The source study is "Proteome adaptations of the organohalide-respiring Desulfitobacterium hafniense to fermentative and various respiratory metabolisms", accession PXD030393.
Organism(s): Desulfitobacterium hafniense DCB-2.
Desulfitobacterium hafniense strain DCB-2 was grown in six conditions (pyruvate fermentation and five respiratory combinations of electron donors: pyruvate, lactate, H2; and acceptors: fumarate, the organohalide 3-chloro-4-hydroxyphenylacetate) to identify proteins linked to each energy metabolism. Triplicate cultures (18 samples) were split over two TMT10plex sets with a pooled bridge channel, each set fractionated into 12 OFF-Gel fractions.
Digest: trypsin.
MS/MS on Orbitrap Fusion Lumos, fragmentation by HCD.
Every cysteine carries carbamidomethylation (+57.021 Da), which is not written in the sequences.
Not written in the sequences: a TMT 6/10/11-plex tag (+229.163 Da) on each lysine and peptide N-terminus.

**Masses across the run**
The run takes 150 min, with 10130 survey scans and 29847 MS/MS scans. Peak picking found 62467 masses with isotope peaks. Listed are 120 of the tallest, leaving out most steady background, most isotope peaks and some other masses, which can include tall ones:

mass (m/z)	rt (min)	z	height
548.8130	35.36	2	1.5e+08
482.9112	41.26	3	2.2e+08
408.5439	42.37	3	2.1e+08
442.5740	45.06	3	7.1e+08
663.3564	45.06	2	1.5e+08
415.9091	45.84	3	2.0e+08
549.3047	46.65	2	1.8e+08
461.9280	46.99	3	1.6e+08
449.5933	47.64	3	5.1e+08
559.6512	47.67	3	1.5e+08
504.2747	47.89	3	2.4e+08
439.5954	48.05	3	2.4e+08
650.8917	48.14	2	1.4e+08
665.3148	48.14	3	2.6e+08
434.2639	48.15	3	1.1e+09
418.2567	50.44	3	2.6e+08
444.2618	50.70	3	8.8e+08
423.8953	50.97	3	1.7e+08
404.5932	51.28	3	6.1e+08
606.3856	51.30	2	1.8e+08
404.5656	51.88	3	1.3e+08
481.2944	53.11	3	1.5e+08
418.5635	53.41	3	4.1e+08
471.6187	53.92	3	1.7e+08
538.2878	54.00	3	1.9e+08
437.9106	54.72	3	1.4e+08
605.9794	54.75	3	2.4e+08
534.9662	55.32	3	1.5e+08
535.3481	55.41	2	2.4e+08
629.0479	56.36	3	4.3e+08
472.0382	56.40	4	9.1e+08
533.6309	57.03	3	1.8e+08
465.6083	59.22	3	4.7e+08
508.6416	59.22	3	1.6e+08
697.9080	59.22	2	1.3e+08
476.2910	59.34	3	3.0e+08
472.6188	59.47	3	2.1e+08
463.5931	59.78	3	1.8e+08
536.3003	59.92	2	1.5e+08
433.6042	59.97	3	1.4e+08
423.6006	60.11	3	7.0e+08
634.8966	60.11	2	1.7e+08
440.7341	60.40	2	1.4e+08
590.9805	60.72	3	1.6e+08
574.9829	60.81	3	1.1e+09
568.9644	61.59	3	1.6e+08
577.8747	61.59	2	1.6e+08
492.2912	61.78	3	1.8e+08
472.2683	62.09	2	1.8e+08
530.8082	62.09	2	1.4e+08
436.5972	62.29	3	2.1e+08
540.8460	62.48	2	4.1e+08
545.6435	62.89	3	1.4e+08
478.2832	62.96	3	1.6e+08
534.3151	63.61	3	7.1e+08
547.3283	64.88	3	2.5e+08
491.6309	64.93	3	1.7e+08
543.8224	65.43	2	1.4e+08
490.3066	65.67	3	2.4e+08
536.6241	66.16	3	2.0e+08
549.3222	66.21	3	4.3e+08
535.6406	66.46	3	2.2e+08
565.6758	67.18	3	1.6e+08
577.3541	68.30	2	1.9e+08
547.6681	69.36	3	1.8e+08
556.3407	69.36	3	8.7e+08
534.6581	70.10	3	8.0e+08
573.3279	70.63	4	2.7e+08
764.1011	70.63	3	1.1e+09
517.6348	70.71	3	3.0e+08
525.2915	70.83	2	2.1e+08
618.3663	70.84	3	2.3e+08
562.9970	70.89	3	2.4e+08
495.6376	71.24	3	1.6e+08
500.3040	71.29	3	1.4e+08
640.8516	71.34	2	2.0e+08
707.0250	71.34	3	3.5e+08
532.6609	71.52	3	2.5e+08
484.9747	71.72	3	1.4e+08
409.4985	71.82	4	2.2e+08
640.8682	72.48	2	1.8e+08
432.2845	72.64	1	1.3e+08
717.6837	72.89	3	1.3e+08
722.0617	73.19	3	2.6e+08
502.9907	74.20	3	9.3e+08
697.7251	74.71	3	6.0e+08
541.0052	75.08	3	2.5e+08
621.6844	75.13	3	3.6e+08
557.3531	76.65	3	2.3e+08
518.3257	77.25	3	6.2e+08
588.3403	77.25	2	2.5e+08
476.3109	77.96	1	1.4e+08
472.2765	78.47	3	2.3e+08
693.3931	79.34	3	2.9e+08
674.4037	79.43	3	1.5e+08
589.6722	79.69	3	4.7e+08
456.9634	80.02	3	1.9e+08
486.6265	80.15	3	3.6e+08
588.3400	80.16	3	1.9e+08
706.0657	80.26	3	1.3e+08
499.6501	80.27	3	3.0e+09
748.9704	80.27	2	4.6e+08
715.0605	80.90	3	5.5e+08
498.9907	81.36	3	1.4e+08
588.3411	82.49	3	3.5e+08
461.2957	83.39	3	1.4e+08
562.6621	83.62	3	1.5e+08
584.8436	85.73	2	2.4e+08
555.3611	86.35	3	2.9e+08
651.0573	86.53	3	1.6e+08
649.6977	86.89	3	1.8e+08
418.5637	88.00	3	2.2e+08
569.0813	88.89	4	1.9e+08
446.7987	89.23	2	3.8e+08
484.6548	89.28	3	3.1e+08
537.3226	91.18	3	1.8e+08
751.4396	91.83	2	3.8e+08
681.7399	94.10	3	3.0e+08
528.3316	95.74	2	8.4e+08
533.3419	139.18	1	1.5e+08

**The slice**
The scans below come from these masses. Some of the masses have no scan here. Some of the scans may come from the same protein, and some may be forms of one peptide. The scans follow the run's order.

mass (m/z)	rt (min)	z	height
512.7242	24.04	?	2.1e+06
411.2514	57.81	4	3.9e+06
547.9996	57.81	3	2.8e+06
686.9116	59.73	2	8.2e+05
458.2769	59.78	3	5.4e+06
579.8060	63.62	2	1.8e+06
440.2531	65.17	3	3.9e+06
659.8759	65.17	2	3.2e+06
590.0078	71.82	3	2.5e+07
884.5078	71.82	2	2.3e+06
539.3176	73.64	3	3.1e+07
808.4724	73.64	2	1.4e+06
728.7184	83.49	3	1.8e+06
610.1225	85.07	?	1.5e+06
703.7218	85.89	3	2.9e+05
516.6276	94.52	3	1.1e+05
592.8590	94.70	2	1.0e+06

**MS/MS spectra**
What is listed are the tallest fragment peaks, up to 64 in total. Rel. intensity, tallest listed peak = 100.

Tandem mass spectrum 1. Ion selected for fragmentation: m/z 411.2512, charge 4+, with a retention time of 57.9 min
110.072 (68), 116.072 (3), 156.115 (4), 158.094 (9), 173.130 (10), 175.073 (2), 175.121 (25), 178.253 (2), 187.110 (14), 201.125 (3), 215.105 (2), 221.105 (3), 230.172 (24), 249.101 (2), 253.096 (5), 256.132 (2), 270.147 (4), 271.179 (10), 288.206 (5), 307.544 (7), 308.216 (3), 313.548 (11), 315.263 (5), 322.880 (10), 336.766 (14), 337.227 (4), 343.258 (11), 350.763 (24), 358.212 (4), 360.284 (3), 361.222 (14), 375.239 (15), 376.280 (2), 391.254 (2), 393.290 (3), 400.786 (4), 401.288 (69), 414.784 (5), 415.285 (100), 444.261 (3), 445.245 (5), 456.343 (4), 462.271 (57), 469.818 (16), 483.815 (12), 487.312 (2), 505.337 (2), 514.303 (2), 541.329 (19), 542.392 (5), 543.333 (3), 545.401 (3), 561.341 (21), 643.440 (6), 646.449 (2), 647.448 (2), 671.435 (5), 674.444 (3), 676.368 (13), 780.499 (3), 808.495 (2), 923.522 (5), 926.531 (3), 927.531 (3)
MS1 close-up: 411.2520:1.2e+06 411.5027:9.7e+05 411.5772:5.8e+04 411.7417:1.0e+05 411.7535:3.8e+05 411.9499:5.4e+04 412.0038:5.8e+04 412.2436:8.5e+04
ID: LKEHDVSSIR (very high, 99%)
Source protein: AMP-dependent synthetase and ligase (Dhaf_3638, B8FQW8)
Explained peaks: 110.07 (imm. H), 158.09 (y(1)-NH3), 173.13 (internal-SI-CO), 175.07 (internal-SS), 175.12 (y(1)), 187.11 (internal-VS), 201.13 (internal-SI), 215.11 (internal-DV), 230.17 (cleaved tag), 253.10 (internal-HD), 271.18 (y(2)-NH3), 288.21 (y(2)), 315.26 (a(1)), 322.88 (b(4)+++), 343.26 (b(1)), 350.76 (b(2)++), 358.21 (y(3)-NH3), 361.22 (b(5)+++), 375.24 (y(3)), 415.29 (b(3)++), 444.26 (y(4)-H2O), 445.25 (y(4)-NH3), 462.27 (y(4)), 483.82 (b(4)++), 487.31 (internal-KE), 541.33 (b(5)++), 543.33 (y(5)-H2O), 561.34 (y(5)), 676.37 (y(6))

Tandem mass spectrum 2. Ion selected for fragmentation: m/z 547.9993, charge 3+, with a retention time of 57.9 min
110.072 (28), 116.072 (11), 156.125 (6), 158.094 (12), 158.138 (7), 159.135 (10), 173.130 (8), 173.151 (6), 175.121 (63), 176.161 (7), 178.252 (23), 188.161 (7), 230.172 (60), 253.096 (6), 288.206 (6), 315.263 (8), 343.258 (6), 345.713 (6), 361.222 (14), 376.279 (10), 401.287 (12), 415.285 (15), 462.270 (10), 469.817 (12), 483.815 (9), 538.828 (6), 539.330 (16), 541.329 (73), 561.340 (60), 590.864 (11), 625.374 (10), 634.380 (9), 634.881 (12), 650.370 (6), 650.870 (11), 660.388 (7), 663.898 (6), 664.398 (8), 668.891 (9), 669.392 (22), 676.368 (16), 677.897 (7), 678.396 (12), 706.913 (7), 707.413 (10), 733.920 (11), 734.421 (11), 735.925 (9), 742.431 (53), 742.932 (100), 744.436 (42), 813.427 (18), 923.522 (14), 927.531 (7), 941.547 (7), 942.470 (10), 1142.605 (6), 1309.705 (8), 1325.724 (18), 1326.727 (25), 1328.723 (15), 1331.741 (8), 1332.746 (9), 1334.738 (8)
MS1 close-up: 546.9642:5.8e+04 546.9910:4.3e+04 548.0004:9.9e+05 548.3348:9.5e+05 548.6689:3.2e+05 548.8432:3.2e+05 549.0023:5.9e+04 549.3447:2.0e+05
The same neutral mass as scan 1, at another charge and at about the same time. The peaks in common include scan 1's b(3)++, b(4)++, b(5)++, y(1), y(2), y(4), y(5) and y(6).
ID: LKEHDVSSIR (very high, 99%)
Source protein: AMP-dependent synthetase and ligase (Dhaf_3638, B8FQW8)
Explained peaks: 110.07 (imm. H), 158.09 (y(1)-NH3), 175.12 (y(1)), 230.17 (cleaved tag), 288.21 (y(2)), 315.26 (a(1)), 343.26 (b(1)), 415.29 (b(3)++), 462.27 (y(4)), 483.82 (b(4)++), 541.33 (b(5)++), 561.34 (y(5)), 590.86 (b(6)++), 625.37 (b(7)-H2O++), 634.38 (b(7)++), 634.88 (b(7)++ isotope), 650.37 (y(9)++), 668.89 (b(8)-H2O++), 676.37 (y(6)), 677.90 (b(8)++), 813.43 (y(7)), 942.47 (y(8))

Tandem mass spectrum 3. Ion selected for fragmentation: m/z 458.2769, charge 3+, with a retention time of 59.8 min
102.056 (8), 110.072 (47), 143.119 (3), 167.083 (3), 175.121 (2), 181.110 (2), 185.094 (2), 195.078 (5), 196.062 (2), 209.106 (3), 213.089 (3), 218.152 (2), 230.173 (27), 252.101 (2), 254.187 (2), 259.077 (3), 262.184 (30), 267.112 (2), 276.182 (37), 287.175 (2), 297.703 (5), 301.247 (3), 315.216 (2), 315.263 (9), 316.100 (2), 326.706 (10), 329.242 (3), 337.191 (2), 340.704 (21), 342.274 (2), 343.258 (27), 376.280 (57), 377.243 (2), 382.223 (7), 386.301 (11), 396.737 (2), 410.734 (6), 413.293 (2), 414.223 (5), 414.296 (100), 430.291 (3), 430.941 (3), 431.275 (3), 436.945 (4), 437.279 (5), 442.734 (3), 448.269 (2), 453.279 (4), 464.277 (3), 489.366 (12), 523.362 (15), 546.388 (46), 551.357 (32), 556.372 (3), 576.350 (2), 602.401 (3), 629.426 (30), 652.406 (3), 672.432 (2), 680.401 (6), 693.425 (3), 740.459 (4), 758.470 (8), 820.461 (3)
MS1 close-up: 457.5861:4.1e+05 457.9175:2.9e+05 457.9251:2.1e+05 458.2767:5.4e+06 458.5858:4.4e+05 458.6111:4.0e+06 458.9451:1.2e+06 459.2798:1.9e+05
ID: LAHEM[+15.9949]GIK (very high, 99%)
Source protein: Carbamoyltransferase (Dhaf_3636, B8FQW6)
Explained peaks: 102.06 (imm. E), 110.07 (imm. H), 181.11 (internal-AH-CO), 209.11 (internal-AH), 230.17 (cleaved tag), 267.11 (internal-HE), 276.18 (b(3)++), 315.26 (a(1)), 340.70 (b(4)++), 343.26 (b(1)), 376.28 (y(1)), 386.30 (a(2)), 414.22 (b(5)++), 414.30 (b(2)), 436.95 (precursor-CH4SO+++), 437.28 (precursor-CH4SO+++ isotope), 442.73 (b(6)++), 489.37 (y(2)), 523.36 (a(3)), 546.39 (y(3)), 551.36 (b(3)), 629.43 (y(4)-CH4SO), 652.41 (a(4)), 680.40 (b(4)), 693.43 (y(4)), 758.47 (y(5)-CH4SO), 820.46 (b(6)-CH4SO)

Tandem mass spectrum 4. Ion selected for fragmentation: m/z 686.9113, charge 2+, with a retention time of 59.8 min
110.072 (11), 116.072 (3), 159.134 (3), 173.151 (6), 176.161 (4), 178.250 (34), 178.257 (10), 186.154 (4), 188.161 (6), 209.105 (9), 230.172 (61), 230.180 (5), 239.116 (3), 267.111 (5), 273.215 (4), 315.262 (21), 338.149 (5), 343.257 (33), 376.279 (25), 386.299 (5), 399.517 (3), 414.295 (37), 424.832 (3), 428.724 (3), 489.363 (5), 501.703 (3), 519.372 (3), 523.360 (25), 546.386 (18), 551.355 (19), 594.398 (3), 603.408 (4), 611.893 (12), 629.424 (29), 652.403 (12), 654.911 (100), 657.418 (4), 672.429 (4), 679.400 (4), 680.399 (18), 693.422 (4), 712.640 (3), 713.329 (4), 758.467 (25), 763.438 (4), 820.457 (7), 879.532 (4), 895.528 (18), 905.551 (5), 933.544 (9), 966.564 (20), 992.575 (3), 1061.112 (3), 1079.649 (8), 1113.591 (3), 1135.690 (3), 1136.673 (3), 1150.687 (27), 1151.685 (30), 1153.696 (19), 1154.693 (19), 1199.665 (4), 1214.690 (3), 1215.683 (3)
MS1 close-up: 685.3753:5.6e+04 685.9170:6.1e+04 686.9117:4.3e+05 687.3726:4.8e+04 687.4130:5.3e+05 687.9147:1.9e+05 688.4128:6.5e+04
Same neutral mass as scan 3, in a different charge state and at about the same time. Shared peaks include scan 3's b(1), b(2), b(3), b(4), y(1), y(2), y(3) and y(4).
ID: LAHEM[+15.9949]GIK (very high, 99%)
Source protein: Carbamoyltransferase (Dhaf_3636, B8FQW6)
Explained peaks: 110.07 (imm. H), 230.17 (cleaved tag), 315.26 (a(1)), 338.15 (internal-AHE), 343.26 (b(1)), 376.28 (y(1)), 386.30 (a(2)), 414.30 (b(2)), 489.36 (y(2)), 523.36 (a(3)), 546.39 (y(3)), 551.36 (b(3)), 629.42 (y(4)-CH4SO), 652.40 (a(4)), 654.91 (precursor-CH4SO++), 680.40 (b(4)), 693.42 (y(4)), 758.47 (y(5)-CH4SO), 763.44 (b(5)-CH4SO), 820.46 (b(6)-CH4SO), 895.53 (y(6)-CH4SO), 933.54 (b(7)-CH4SO), 966.56 (y(7)-CH4SO)

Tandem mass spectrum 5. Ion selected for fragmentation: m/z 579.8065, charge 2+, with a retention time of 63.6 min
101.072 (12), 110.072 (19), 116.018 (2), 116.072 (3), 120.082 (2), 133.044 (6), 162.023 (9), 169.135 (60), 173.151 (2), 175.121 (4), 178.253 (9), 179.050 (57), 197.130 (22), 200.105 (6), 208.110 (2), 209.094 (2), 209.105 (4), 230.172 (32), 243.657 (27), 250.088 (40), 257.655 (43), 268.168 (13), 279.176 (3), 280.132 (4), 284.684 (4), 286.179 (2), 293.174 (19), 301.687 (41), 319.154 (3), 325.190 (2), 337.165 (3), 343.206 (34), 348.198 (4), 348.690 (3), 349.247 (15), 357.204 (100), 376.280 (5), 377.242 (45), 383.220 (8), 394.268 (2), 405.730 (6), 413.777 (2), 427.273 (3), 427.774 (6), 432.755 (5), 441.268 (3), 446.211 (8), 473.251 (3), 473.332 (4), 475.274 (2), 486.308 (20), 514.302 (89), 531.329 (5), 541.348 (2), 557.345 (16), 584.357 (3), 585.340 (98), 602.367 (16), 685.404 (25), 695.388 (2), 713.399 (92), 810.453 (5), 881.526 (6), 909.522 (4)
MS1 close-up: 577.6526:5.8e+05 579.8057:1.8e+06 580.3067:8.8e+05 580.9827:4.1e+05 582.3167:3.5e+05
ID: FHAQPVAC (very high, 99%)
Source protein: Carbamoyltransferase (Dhaf_3636, B8FQW6)
Explained peaks: 101.07 (imm. Q), 110.07 (imm. H), 120.08 (imm. F), 133.04 (imm. C(cam)), 169.14 (internal-PV-CO), 179.05 (y(1)), 197.13 (internal-PV), 200.11 (internal-AQ), 209.11 (internal-HA), 230.17 (cleaved tag), 250.09 (y(2)), 268.17 (internal-PVA), 325.19 (internal-QPV), 337.17 (internal-HAQ), 348.20 (b(4)-H2O++), 348.69 (b(4)-NH3++), 349.25 (a(1)), 357.20 (b(4)++), 377.24 (b(1)), 405.73 (b(5)++), 446.21 (y(4)), 486.31 (a(2)), 514.30 (b(2)), 557.35 (a(3)), 585.34 (b(3)), 685.40 (a(4)), 695.39 (b(4)-H2O), 713.40 (b(4)), 810.45 (b(5)), 881.53 (a(6)), 909.52 (b(6))

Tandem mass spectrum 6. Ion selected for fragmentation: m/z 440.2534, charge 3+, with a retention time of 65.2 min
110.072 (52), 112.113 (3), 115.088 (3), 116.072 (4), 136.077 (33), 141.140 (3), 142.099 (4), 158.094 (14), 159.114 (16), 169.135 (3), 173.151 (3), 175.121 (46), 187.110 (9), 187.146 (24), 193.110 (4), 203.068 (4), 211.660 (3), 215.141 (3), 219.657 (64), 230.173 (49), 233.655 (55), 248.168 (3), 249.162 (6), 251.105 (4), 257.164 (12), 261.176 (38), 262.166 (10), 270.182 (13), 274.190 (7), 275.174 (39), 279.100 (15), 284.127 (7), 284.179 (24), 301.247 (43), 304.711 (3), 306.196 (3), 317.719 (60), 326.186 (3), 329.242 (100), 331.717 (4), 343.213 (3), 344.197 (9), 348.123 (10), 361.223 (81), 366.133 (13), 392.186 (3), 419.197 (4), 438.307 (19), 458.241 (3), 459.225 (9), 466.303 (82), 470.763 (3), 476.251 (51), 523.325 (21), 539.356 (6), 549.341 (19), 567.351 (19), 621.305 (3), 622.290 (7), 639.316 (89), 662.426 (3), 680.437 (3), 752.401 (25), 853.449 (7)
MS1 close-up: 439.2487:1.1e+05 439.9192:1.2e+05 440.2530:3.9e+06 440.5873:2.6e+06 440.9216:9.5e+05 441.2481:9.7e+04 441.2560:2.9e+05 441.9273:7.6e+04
ID: VHTLYDSVR (very high, 99%)
Source protein: Glutamyl-tRNA reductase (hemA, B8G2M3)
Explained peaks: 110.07 (imm. H), 136.08 (imm. Y), 158.09 (y(1)-NH3), 159.11 (internal-SV-CO), 175.12 (y(1)), 187.11 (internal-SV), 187.15 (internal-TL-CO), 203.07 (internal-DS), 215.14 (internal-TL), 230.17 (cleaved tag), 233.66 (b(2)++), 251.11 (internal-YD-CO), 257.16 (y(2)-NH3), 274.19 (y(2)), 275.17 (b(3)-H2O++), 279.10 (internal-YD), 284.18 (b(3)++), 301.25 (a(1)), 329.24 (b(1)), 331.72 (b(4)-H2O++), 343.21 (y(3)-H2O), 344.20 (y(3)-NH3), 348.12 (internal-YDS-H2O), 361.22 (y(3)), 366.13 (internal-YDS), 392.19 (internal-LYD), 438.31 (a(2)), 458.24 (y(4)-H2O), 459.23 (y(4)-NH3), 466.30 (b(2)), 470.76 (b(6)-H2O++), 476.25 (y(4)), 539.36 (a(3)), 549.34 (b(3)-H2O), 567.35 (b(3)), 621.31 (y(5)-H2O), 622.29 (y(5)-NH3), 639.32 (y(5)), 662.43 (b(4)-H2O), 680.44 (b(4)), 752.40 (y(6)), 853.45 (y(7))

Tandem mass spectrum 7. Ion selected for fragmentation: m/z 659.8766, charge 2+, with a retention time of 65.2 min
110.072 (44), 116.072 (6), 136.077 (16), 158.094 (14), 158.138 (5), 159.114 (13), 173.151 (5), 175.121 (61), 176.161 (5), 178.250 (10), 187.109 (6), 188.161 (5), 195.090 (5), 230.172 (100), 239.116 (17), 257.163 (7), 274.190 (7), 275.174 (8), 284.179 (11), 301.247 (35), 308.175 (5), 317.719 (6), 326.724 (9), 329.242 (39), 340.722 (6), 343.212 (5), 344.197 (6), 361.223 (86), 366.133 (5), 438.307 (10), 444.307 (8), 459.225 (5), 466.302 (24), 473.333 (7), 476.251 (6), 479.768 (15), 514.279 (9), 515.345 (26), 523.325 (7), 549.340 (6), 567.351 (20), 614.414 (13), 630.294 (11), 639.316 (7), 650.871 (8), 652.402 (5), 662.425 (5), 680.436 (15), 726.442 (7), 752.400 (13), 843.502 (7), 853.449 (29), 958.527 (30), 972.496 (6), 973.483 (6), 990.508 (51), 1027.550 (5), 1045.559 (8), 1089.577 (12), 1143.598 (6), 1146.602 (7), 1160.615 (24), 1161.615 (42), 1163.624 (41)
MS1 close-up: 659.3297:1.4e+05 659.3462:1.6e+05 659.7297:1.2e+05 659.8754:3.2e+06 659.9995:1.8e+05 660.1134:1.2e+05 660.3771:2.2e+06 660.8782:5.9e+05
Same neutral mass as scan 6, in a different charge state and at about the same time. Recurring here: scan 6's b(4), y(1), y(2), y(3), y(4), y(5), y(6) and y(7).
ID: VHTLYDSVR (very high, 99%)
Source protein: Glutamyl-tRNA reductase (hemA, B8G2M3)
Explained peaks: 110.07 (imm. H), 136.08 (imm. Y), 158.09 (y(1)-NH3), 159.11 (internal-SV-CO), 175.12 (y(1)), 187.11 (internal-SV), 230.17 (cleaved tag), 239.12 (internal-HT), 257.16 (y(2)-NH3), 274.19 (y(2)), 301.25 (a(1)), 329.24 (b(1)), 340.72 (b(4)++), 343.21 (y(3)-H2O), 344.20 (y(3)-NH3), 361.22 (y(3)), 366.13 (internal-YDS), 438.31 (a(2)), 459.23 (y(4)-NH3), 466.30 (b(2)), 476.25 (y(4)), 479.77 (b(6)++), 514.28 (b(7)-H2O++), 549.34 (b(3)-H2O), 567.35 (b(3)), 639.32 (y(5)), 650.87 (precursor-H2O++), 662.43 (b(4)-H2O), 680.44 (b(4)), 752.40 (y(6)), 843.50 (b(5)), 853.45 (y(7)), 958.53 (b(6)), 972.50 (y(8)-H2O), 973.48 (y(8)-NH3), 990.51 (y(8)), 1027.55 (b(7)-H2O), 1045.56 (b(7))

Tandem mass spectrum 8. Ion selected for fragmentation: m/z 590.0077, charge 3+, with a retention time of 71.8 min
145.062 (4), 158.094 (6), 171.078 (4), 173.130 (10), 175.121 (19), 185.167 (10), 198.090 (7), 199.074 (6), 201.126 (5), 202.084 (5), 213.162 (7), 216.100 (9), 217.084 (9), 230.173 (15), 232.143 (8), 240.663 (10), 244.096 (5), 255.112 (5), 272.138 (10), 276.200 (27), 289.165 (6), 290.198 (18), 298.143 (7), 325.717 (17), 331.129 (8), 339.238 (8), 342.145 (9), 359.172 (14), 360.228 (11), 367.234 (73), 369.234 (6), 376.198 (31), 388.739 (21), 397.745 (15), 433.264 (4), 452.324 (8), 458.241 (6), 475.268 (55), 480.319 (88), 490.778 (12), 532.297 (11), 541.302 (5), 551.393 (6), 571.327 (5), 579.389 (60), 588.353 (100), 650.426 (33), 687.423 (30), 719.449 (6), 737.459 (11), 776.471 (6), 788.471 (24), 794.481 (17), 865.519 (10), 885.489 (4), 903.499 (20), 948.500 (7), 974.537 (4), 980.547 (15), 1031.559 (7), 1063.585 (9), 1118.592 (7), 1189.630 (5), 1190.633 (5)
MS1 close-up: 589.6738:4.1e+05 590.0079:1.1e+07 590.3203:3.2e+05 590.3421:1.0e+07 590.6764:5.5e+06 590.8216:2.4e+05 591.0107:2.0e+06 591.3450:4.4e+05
ID: HLVASGADTVLVSNR (very high, 99%)
Source protein: Glutamyl-tRNA reductase (hemA, B8G2M3)
Explained peaks: 145.06 (internal-SG), 158.09 (y(1)-NH3), 173.13 (internal-TV-CO), 175.12 (y(1)), 185.17 (internal-LV-CO), 198.09 (internal-ASG-H2O), 199.07 (internal-DT-H2O), 201.13 (internal-TV), 202.08 (internal-SN), 213.16 (internal-LV), 216.10 (internal-ASG), 217.08 (internal-DT), 230.17 (cleaved tag), 240.66 (b(2)++), 244.10 (internal-GAD), 272.14 (y(2)-NH3), 289.17 (y(2)), 290.20 (b(3)++), 325.72 (b(4)++), 331.13 (internal-SGAD), 339.24 (a(1)), 359.17 (y(3)-NH3), 360.23 (b(5)-H2O++), 367.23 (b(1)), 369.23 (b(5)++), 376.20 (y(3)), 388.74 (b(6)-H2O++), 397.75 (b(6)++), 433.26 (b(7)++), 452.32 (a(2)), 458.24 (y(4)-NH3), 475.27 (y(4)), 480.32 (b(2)), 490.78 (b(8)++), 532.30 (b(9)-H2O++), 541.30 (b(9)++), 551.39 (a(3)), 571.33 (y(5)-NH3), 579.39 (b(3)), 588.35 (y(5)), 650.43 (b(4)), 687.42 (y(6)), 719.45 (b(5)-H2O), 737.46 (b(5)), 776.47 (b(6)-H2O), 788.47 (y(7)), 794.48 (b(6)), 865.52 (b(7)), 885.49 (y(8)-H2O), 903.50 (y(8)), 974.54 (y(9)), 980.55 (b(8)), 1031.56 (y(10)), 1063.59 (b(9)-H2O), 1118.59 (y(11)), 1189.63 (y(12)), 1190.63 (y(12) isotope)

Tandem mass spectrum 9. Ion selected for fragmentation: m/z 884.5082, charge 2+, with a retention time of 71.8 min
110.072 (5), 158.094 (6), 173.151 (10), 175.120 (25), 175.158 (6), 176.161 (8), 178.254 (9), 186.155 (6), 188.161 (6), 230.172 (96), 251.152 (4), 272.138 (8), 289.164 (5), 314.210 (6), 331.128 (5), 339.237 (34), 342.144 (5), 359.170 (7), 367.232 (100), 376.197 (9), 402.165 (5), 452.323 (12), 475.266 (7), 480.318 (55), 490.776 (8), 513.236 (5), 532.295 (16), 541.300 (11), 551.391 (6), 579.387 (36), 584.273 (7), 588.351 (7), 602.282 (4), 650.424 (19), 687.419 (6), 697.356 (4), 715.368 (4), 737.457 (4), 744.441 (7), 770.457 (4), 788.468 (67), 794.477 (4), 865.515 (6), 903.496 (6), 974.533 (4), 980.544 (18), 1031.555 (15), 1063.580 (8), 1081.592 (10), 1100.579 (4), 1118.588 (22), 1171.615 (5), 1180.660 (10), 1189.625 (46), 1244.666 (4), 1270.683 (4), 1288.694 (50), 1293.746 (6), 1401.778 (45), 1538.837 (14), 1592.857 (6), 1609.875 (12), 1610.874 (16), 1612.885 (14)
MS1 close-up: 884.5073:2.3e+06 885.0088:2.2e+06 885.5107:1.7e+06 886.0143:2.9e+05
Same neutral mass as scan 8, in a different charge state and at about the same time. Recurring here: scan 8's y(5), y(6), y(7), y(8), y(9), y(10), y(11) and y(12).
ID: HLVASGADTVLVSNR (very high, 99%)
Source protein: Glutamyl-tRNA reductase (hemA, B8G2M3)
Explained peaks: 110.07 (imm. H), 158.09 (y(1)-NH3), 175.12 (y(1)), 230.17 (cleaved tag), 272.14 (y(2)-NH3), 289.16 (y(2)), 314.21 (internal-TVL), 331.13 (internal-SGAD), 339.24 (a(1)), 359.17 (y(3)-NH3), 367.23 (b(1)), 376.20 (y(3)), 452.32 (a(2)), 475.27 (y(4)), 480.32 (b(2)), 490.78 (b(8)++), 532.30 (b(9)-H2O++), 541.30 (b(9)++), 551.39 (a(3)), 579.39 (b(3)), 588.35 (y(5)), 650.42 (b(4)), 687.42 (y(6)), 737.46 (b(5)), 770.46 (y(7)-H2O), 788.47 (y(7)), 794.48 (b(6)), 865.52 (b(7)), 903.50 (y(8)), 974.53 (y(9)), 980.54 (b(8)), 1031.56 (y(10)), 1063.58 (b(9)-H2O), 1081.59 (b(9)), 1100.58 (y(11)-H2O), 1118.59 (y(11)), 1171.62 (y(12)-H2O), 1180.66 (b(10)), 1189.63 (y(12)), 1270.68 (y(13)-H2O), 1288.69 (y(13)), 1293.75 (b(11)), 1401.78 (y(14))

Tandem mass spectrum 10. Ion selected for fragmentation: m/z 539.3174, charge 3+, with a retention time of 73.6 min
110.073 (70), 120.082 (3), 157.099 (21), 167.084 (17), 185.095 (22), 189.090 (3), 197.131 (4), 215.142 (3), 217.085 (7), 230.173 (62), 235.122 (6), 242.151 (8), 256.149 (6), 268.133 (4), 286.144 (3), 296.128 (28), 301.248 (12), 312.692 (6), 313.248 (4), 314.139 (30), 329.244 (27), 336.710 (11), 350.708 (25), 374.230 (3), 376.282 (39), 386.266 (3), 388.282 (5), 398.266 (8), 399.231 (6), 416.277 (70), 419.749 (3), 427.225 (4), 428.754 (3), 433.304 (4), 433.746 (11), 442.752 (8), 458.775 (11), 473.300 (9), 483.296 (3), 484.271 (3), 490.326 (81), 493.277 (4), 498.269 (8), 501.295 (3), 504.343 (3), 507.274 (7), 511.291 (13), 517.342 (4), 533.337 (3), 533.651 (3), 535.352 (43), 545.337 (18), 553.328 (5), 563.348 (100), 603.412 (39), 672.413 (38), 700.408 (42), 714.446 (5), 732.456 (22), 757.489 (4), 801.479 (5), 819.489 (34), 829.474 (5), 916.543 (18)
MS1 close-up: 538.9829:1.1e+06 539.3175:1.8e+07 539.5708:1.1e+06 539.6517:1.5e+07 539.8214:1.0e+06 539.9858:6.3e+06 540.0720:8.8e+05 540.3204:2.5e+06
ID: VSFHPSEINK (very high, 99%)
Source protein: Glutamyl-tRNA reductase (hemA, B8G2M3)
Explained peaks: 110.07 (imm. H), 120.08 (imm. F), 157.10 (internal-PS-CO), 167.08 (internal-PS-H2O), 185.10 (internal-PS), 189.09 (internal-SE-CO), 217.09 (internal-SE), 230.17 (cleaved tag), 235.12 (internal-HP), 296.13 (internal-PSE-H2O), 301.25 (a(1)), 314.14 (internal-PSE), 329.24 (b(1)), 350.71 (b(4)++), 376.28 (y(1)), 388.28 (a(2)), 398.27 (b(2)-H2O), 399.23 (b(5)++), 416.28 (b(2)), 427.23 (internal-PSEI), 433.75 (b(6)-H2O++), 442.75 (b(6)++), 458.78 (y(6)++), 473.30 (y(2)-NH3), 490.33 (y(2)), 498.27 (b(7)-H2O++), 507.27 (b(7)++), 535.35 (a(3)), 545.34 (b(3)-H2O), 563.35 (b(3)), 603.41 (y(3)), 672.41 (a(4)), 700.41 (b(4)), 714.45 (y(4)-H2O), 732.46 (y(4)), 801.48 (y(5)-H2O), 819.49 (y(5)), 916.54 (y(6))

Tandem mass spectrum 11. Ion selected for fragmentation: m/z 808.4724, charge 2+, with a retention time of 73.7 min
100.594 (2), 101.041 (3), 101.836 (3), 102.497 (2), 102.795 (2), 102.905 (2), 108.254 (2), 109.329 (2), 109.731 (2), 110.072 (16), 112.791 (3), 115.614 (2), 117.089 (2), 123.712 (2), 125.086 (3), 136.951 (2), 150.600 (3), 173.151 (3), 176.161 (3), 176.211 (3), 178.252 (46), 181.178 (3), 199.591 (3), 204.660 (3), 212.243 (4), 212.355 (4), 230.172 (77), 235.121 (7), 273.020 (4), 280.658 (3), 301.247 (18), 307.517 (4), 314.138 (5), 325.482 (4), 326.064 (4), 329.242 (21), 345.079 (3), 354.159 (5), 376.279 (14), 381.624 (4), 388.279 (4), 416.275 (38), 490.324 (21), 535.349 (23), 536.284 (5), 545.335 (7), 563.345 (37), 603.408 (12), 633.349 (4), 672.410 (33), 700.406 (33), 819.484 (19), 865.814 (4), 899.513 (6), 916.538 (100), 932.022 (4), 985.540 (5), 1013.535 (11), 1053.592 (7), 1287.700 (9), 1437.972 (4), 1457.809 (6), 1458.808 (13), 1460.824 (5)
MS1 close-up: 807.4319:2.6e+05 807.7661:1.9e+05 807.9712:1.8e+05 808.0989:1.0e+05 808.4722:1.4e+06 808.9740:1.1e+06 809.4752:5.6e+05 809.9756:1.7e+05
The same neutral mass as scan 10, at another charge and at about the same time. Shared peaks include scan 10's b(2), b(3), b(4), y(1), y(2), y(3), y(5) and y(6).
ID: VSFHPSEINK (very high, 99%)
Source protein: Glutamyl-tRNA reductase (hemA, B8G2M3)
Explained peaks: 110.07 (imm. H), 230.17 (cleaved tag), 235.12 (internal-HP), 301.25 (a(1)), 314.14 (internal-PSE), 329.24 (b(1)), 376.28 (y(1)), 388.28 (a(2)), 416.28 (b(2)), 490.32 (y(2)), 535.35 (a(3)), 545.34 (b(3)-H2O), 563.35 (b(3)), 603.41 (y(3)), 672.41 (a(4)), 700.41 (b(4)), 819.48 (y(5)), 899.51 (y(6)-NH3), 916.54 (y(6)), 985.54 (a(7)), 1013.54 (b(7)), 1053.59 (y(7)), 1287.70 (y(9))

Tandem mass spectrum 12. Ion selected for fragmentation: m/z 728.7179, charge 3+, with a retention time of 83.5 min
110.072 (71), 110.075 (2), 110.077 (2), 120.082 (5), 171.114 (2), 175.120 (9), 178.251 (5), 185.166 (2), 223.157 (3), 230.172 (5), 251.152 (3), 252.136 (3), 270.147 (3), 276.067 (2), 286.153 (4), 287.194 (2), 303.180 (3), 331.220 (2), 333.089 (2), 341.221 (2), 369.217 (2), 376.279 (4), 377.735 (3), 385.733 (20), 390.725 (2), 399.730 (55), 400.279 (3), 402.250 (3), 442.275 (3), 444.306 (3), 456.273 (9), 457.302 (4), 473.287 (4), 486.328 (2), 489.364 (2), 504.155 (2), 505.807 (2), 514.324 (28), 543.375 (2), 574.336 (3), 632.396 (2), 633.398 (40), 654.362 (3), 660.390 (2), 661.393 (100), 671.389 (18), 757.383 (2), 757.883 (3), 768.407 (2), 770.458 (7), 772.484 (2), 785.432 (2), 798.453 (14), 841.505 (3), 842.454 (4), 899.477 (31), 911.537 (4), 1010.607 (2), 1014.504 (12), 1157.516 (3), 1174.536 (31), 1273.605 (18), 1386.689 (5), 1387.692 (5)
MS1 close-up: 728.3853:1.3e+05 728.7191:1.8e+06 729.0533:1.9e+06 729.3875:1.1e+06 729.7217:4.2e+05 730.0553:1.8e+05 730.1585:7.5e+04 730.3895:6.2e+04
ID: GLGGFHLVCDGGNPTAVQR (very high, 99%)
Source protein: Carbamoyltransferase (Dhaf_3636, B8FQW6)
Explained peaks: 110.07 (imm. H), 120.08 (imm. F), 171.11 (internal-LG), 175.12 (y(1)), 223.16 (internal-HL-CO), 230.17 (cleaved tag), 251.15 (internal-HL), 252.14 (internal-PTA-H2O), 270.15 (internal-PTA), 276.07 (internal-CD), 286.15 (y(2)-NH3), 287.19 (b(1)), 303.18 (y(2)), 333.09 (internal-CDG), 369.22 (internal-PTAV), 390.73 (b(6)-H2O++), 399.73 (b(6)++), 400.28 (b(2)), 402.25 (y(3)), 456.27 (b(7)++), 457.30 (b(3)), 473.29 (y(4)), 486.33 (a(4)), 505.81 (b(8)++), 514.32 (b(4)), 574.34 (y(5)), 633.40 (a(5)), 654.36 (y(6)-NH3), 661.39 (b(5)), 671.39 (y(6)), 757.38 (b(13)++), 757.88 (b(13)++ isotope), 768.41 (y(7)-NH3), 770.46 (a(6)), 785.43 (y(7)), 798.45 (b(6)), 842.45 (y(8)), 899.48 (y(9)), 911.54 (b(7)), 1010.61 (b(8)), 1014.50 (y(10)), 1157.52 (y(11)-NH3), 1174.54 (y(11)), 1273.61 (y(12)), 1386.69 (y(13)), 1387.69 (y(13) isotope)

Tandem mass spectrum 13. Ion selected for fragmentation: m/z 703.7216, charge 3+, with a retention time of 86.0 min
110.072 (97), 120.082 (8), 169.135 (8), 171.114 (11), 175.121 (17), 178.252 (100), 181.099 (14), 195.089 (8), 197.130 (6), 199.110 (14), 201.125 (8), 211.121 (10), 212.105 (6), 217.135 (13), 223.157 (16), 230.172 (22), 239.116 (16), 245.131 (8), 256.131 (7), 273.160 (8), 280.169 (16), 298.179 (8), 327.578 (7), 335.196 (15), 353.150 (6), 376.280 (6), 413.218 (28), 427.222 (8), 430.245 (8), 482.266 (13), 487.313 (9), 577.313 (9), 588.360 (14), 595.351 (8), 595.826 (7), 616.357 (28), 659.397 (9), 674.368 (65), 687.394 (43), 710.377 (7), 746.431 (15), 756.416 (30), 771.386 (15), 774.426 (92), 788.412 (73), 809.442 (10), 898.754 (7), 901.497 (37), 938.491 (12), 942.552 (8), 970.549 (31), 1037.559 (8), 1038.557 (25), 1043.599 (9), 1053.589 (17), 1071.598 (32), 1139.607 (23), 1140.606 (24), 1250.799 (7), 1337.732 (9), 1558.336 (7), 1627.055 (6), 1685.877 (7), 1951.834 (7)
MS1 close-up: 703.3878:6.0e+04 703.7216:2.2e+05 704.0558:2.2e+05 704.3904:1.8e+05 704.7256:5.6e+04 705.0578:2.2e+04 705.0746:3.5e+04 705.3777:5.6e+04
ID: GLSEASPVTHINPFPSAR (very high, 99%)
Source protein: AMP-dependent synthetase and ligase (Dhaf_3638, B8FQW8)
Explained peaks: 110.07 (imm. H), 120.08 (imm. F), 169.14 (internal-PV-CO), 175.12 (y(1)), 197.13 (internal-PV), 201.13 (internal-LS), 211.12 (internal-TH-CO), 212.11 (internal-NP), 217.14 (internal-PF-CO), 230.17 (cleaved tag), 239.12 (internal-TH), 245.13 (internal-PF), 256.13 (internal-ASP), 280.17 (internal-PVT-H2O), 298.18 (internal-PVT), 413.22 (y(4)-NH3), 430.25 (y(4)), 487.31 (b(3)), 577.31 (y(5)), 588.36 (a(4)), 595.83 (b(10)-H2O++), 616.36 (b(4)), 659.40 (a(5)), 674.37 (y(6)), 687.39 (b(5)), 746.43 (a(6)), 756.42 (b(6)-H2O), 771.39 (y(7)-NH3), 774.43 (b(6)), 788.41 (y(7)), 901.50 (y(8)), 942.55 (a(8)), 970.55 (b(8)), 1038.56 (y(9)), 1043.60 (a(9)), 1053.59 (b(9)-H2O), 1071.60 (b(9)), 1139.61 (y(10)), 1140.61 (y(10) isotope)

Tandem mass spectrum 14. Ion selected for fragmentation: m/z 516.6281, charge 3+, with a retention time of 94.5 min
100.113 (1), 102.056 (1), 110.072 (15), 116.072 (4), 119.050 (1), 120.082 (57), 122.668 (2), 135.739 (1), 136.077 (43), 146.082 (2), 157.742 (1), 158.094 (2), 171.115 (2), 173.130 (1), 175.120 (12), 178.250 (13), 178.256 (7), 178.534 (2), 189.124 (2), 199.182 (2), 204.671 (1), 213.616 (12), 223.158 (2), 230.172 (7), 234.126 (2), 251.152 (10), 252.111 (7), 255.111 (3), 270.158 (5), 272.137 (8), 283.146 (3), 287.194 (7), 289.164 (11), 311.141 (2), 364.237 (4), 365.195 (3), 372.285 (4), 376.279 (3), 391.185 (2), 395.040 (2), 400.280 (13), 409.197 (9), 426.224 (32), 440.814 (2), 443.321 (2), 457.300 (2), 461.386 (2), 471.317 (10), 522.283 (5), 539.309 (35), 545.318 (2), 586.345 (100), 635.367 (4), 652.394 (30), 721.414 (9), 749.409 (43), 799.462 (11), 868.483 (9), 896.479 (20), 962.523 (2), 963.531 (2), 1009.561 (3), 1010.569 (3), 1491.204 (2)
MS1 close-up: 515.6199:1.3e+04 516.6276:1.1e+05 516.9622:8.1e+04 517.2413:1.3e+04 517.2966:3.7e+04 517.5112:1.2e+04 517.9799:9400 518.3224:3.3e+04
ID: GIADYFLLHNR (very high, 99%)
Source protein: Carbamoyltransferase (Dhaf_3636, B8FQW6)
Explained peaks: 110.07 (imm. H), 120.08 (imm. F), 136.08 (imm. Y), 158.09 (y(1)-NH3), 175.12 (y(1)), 213.62 (y(3)++), 223.16 (internal-LH-CO), 230.17 (cleaved tag), 251.15 (internal-LH), 252.11 (internal-HN), 270.16 (y(4)++), 272.14 (y(2)-NH3), 283.15 (internal-YF-CO), 287.19 (b(1)), 289.16 (y(2)), 311.14 (internal-YF), 364.24 (internal-LLH), 365.20 (internal-LHN), 372.29 (a(2)), 400.28 (b(2)), 409.20 (y(3)-NH3), 426.22 (y(3)), 443.32 (a(3)), 471.32 (b(3)), 522.28 (y(4)-NH3), 539.31 (y(4)), 586.35 (b(4)), 635.37 (y(5)-NH3), 652.39 (y(5)), 721.41 (a(5)), 749.41 (b(5)), 799.46 (y(6)), 868.48 (a(6)), 896.48 (b(6)), 962.52 (y(7)), 963.53 (y(7) isotope), 1009.56 (b(7)), 1010.57 (b(7) isotope)

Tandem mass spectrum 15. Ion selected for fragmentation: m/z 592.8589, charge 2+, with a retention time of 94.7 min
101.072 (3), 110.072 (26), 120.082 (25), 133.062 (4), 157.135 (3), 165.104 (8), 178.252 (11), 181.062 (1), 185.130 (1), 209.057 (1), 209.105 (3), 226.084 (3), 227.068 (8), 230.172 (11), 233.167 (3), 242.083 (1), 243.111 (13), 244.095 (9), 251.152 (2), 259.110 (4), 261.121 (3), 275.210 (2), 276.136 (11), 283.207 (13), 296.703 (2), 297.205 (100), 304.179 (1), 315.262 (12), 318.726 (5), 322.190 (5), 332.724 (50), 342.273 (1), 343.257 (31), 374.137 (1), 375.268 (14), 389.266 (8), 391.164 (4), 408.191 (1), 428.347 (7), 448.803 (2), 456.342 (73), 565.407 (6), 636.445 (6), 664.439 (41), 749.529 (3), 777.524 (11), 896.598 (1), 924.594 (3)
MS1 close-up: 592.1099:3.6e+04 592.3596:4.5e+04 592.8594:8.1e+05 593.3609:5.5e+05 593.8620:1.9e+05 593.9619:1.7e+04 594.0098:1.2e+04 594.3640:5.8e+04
ID: IIHAIFQN (very high, 99%)
Source protein: Glutamyl-tRNA reductase (hemA, B8G2M3)
Explained peaks: 101.07 (imm. Q), 110.07 (imm. H), 120.08 (imm. F), 133.06 (y(1)), 157.14 (internal-AI-CO), 185.13 (internal-AI), 209.11 (internal-HA), 230.17 (cleaved tag), 243.11 (y(2)-H2O), 244.10 (y(2)-NH3), 251.15 (internal-IH), 261.12 (y(2)), 276.14 (internal-FQ), 315.26 (a(1)), 322.19 (internal-IHA), 332.72 (b(4)++), 343.26 (b(1)), 389.27 (b(5)++), 391.16 (y(3)-NH3), 408.19 (y(3)), 428.35 (a(2)), 456.34 (b(2)), 565.41 (a(3)), 636.45 (a(4)), 664.44 (b(4)), 749.53 (a(5)), 777.52 (b(5)), 896.60 (a(6)), 924.59 (b(6))

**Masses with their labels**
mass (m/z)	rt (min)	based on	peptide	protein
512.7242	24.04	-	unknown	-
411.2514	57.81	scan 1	LKEHDVSSIR	AMP-dependent synthetase and ligase (B8FQW8)
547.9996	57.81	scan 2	LKEHDVSSIR	AMP-dependent synthetase and ligase (B8FQW8)
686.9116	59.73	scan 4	LAHEM[+15.9949]GIK	Carbamoyltransferase (B8FQW6)
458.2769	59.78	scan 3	LAHEM[+15.9949]GIK	Carbamoyltransferase (B8FQW6)
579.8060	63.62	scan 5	FHAQPVAC	Carbamoyltransferase (B8FQW6)
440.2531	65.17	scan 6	VHTLYDSVR	hemA
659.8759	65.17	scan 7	VHTLYDSVR	hemA
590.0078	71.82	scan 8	HLVASGADTVLVSNR	hemA
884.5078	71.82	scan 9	HLVASGADTVLVSNR	hemA
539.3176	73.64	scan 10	VSFHPSEINK	hemA
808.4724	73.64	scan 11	VSFHPSEINK	hemA
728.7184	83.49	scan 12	GLGGFHLVCDGGNPTAVQR	Carbamoyltransferase (B8FQW6)
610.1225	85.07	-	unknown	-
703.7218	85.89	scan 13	GLSEASPVTHINPFPSAR	AMP-dependent synthetase and ligase (B8FQW8)
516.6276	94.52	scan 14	GIADYFLLHNR	Carbamoyltransferase (B8FQW6)
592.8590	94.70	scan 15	IIHAIFQN	hemA

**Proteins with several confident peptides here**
- Scans 1, 2 and 13: 2 peptides of AMP-dependent synthetase and ligase (Dhaf_3638, B8FQW8). These scans cover residues 296-305 and 335-352 of its 543 residues.
- Scans 3, 4, 5, 12 and 14: 4 peptides of Carbamoyltransferase (Dhaf_3636, B8FQW6). These scans cover residues 25-32, 171-178, 213-231 and 344-354 of its 758 residues.
- Scans 6, 7, 8, 9, 10, 11 and 15: 4 peptides of Glutamyl-tRNA reductase (hemA, B8G2M3). These scans cover residues 21-30, 90-98, 137-144 and 200-214 of its 443 residues.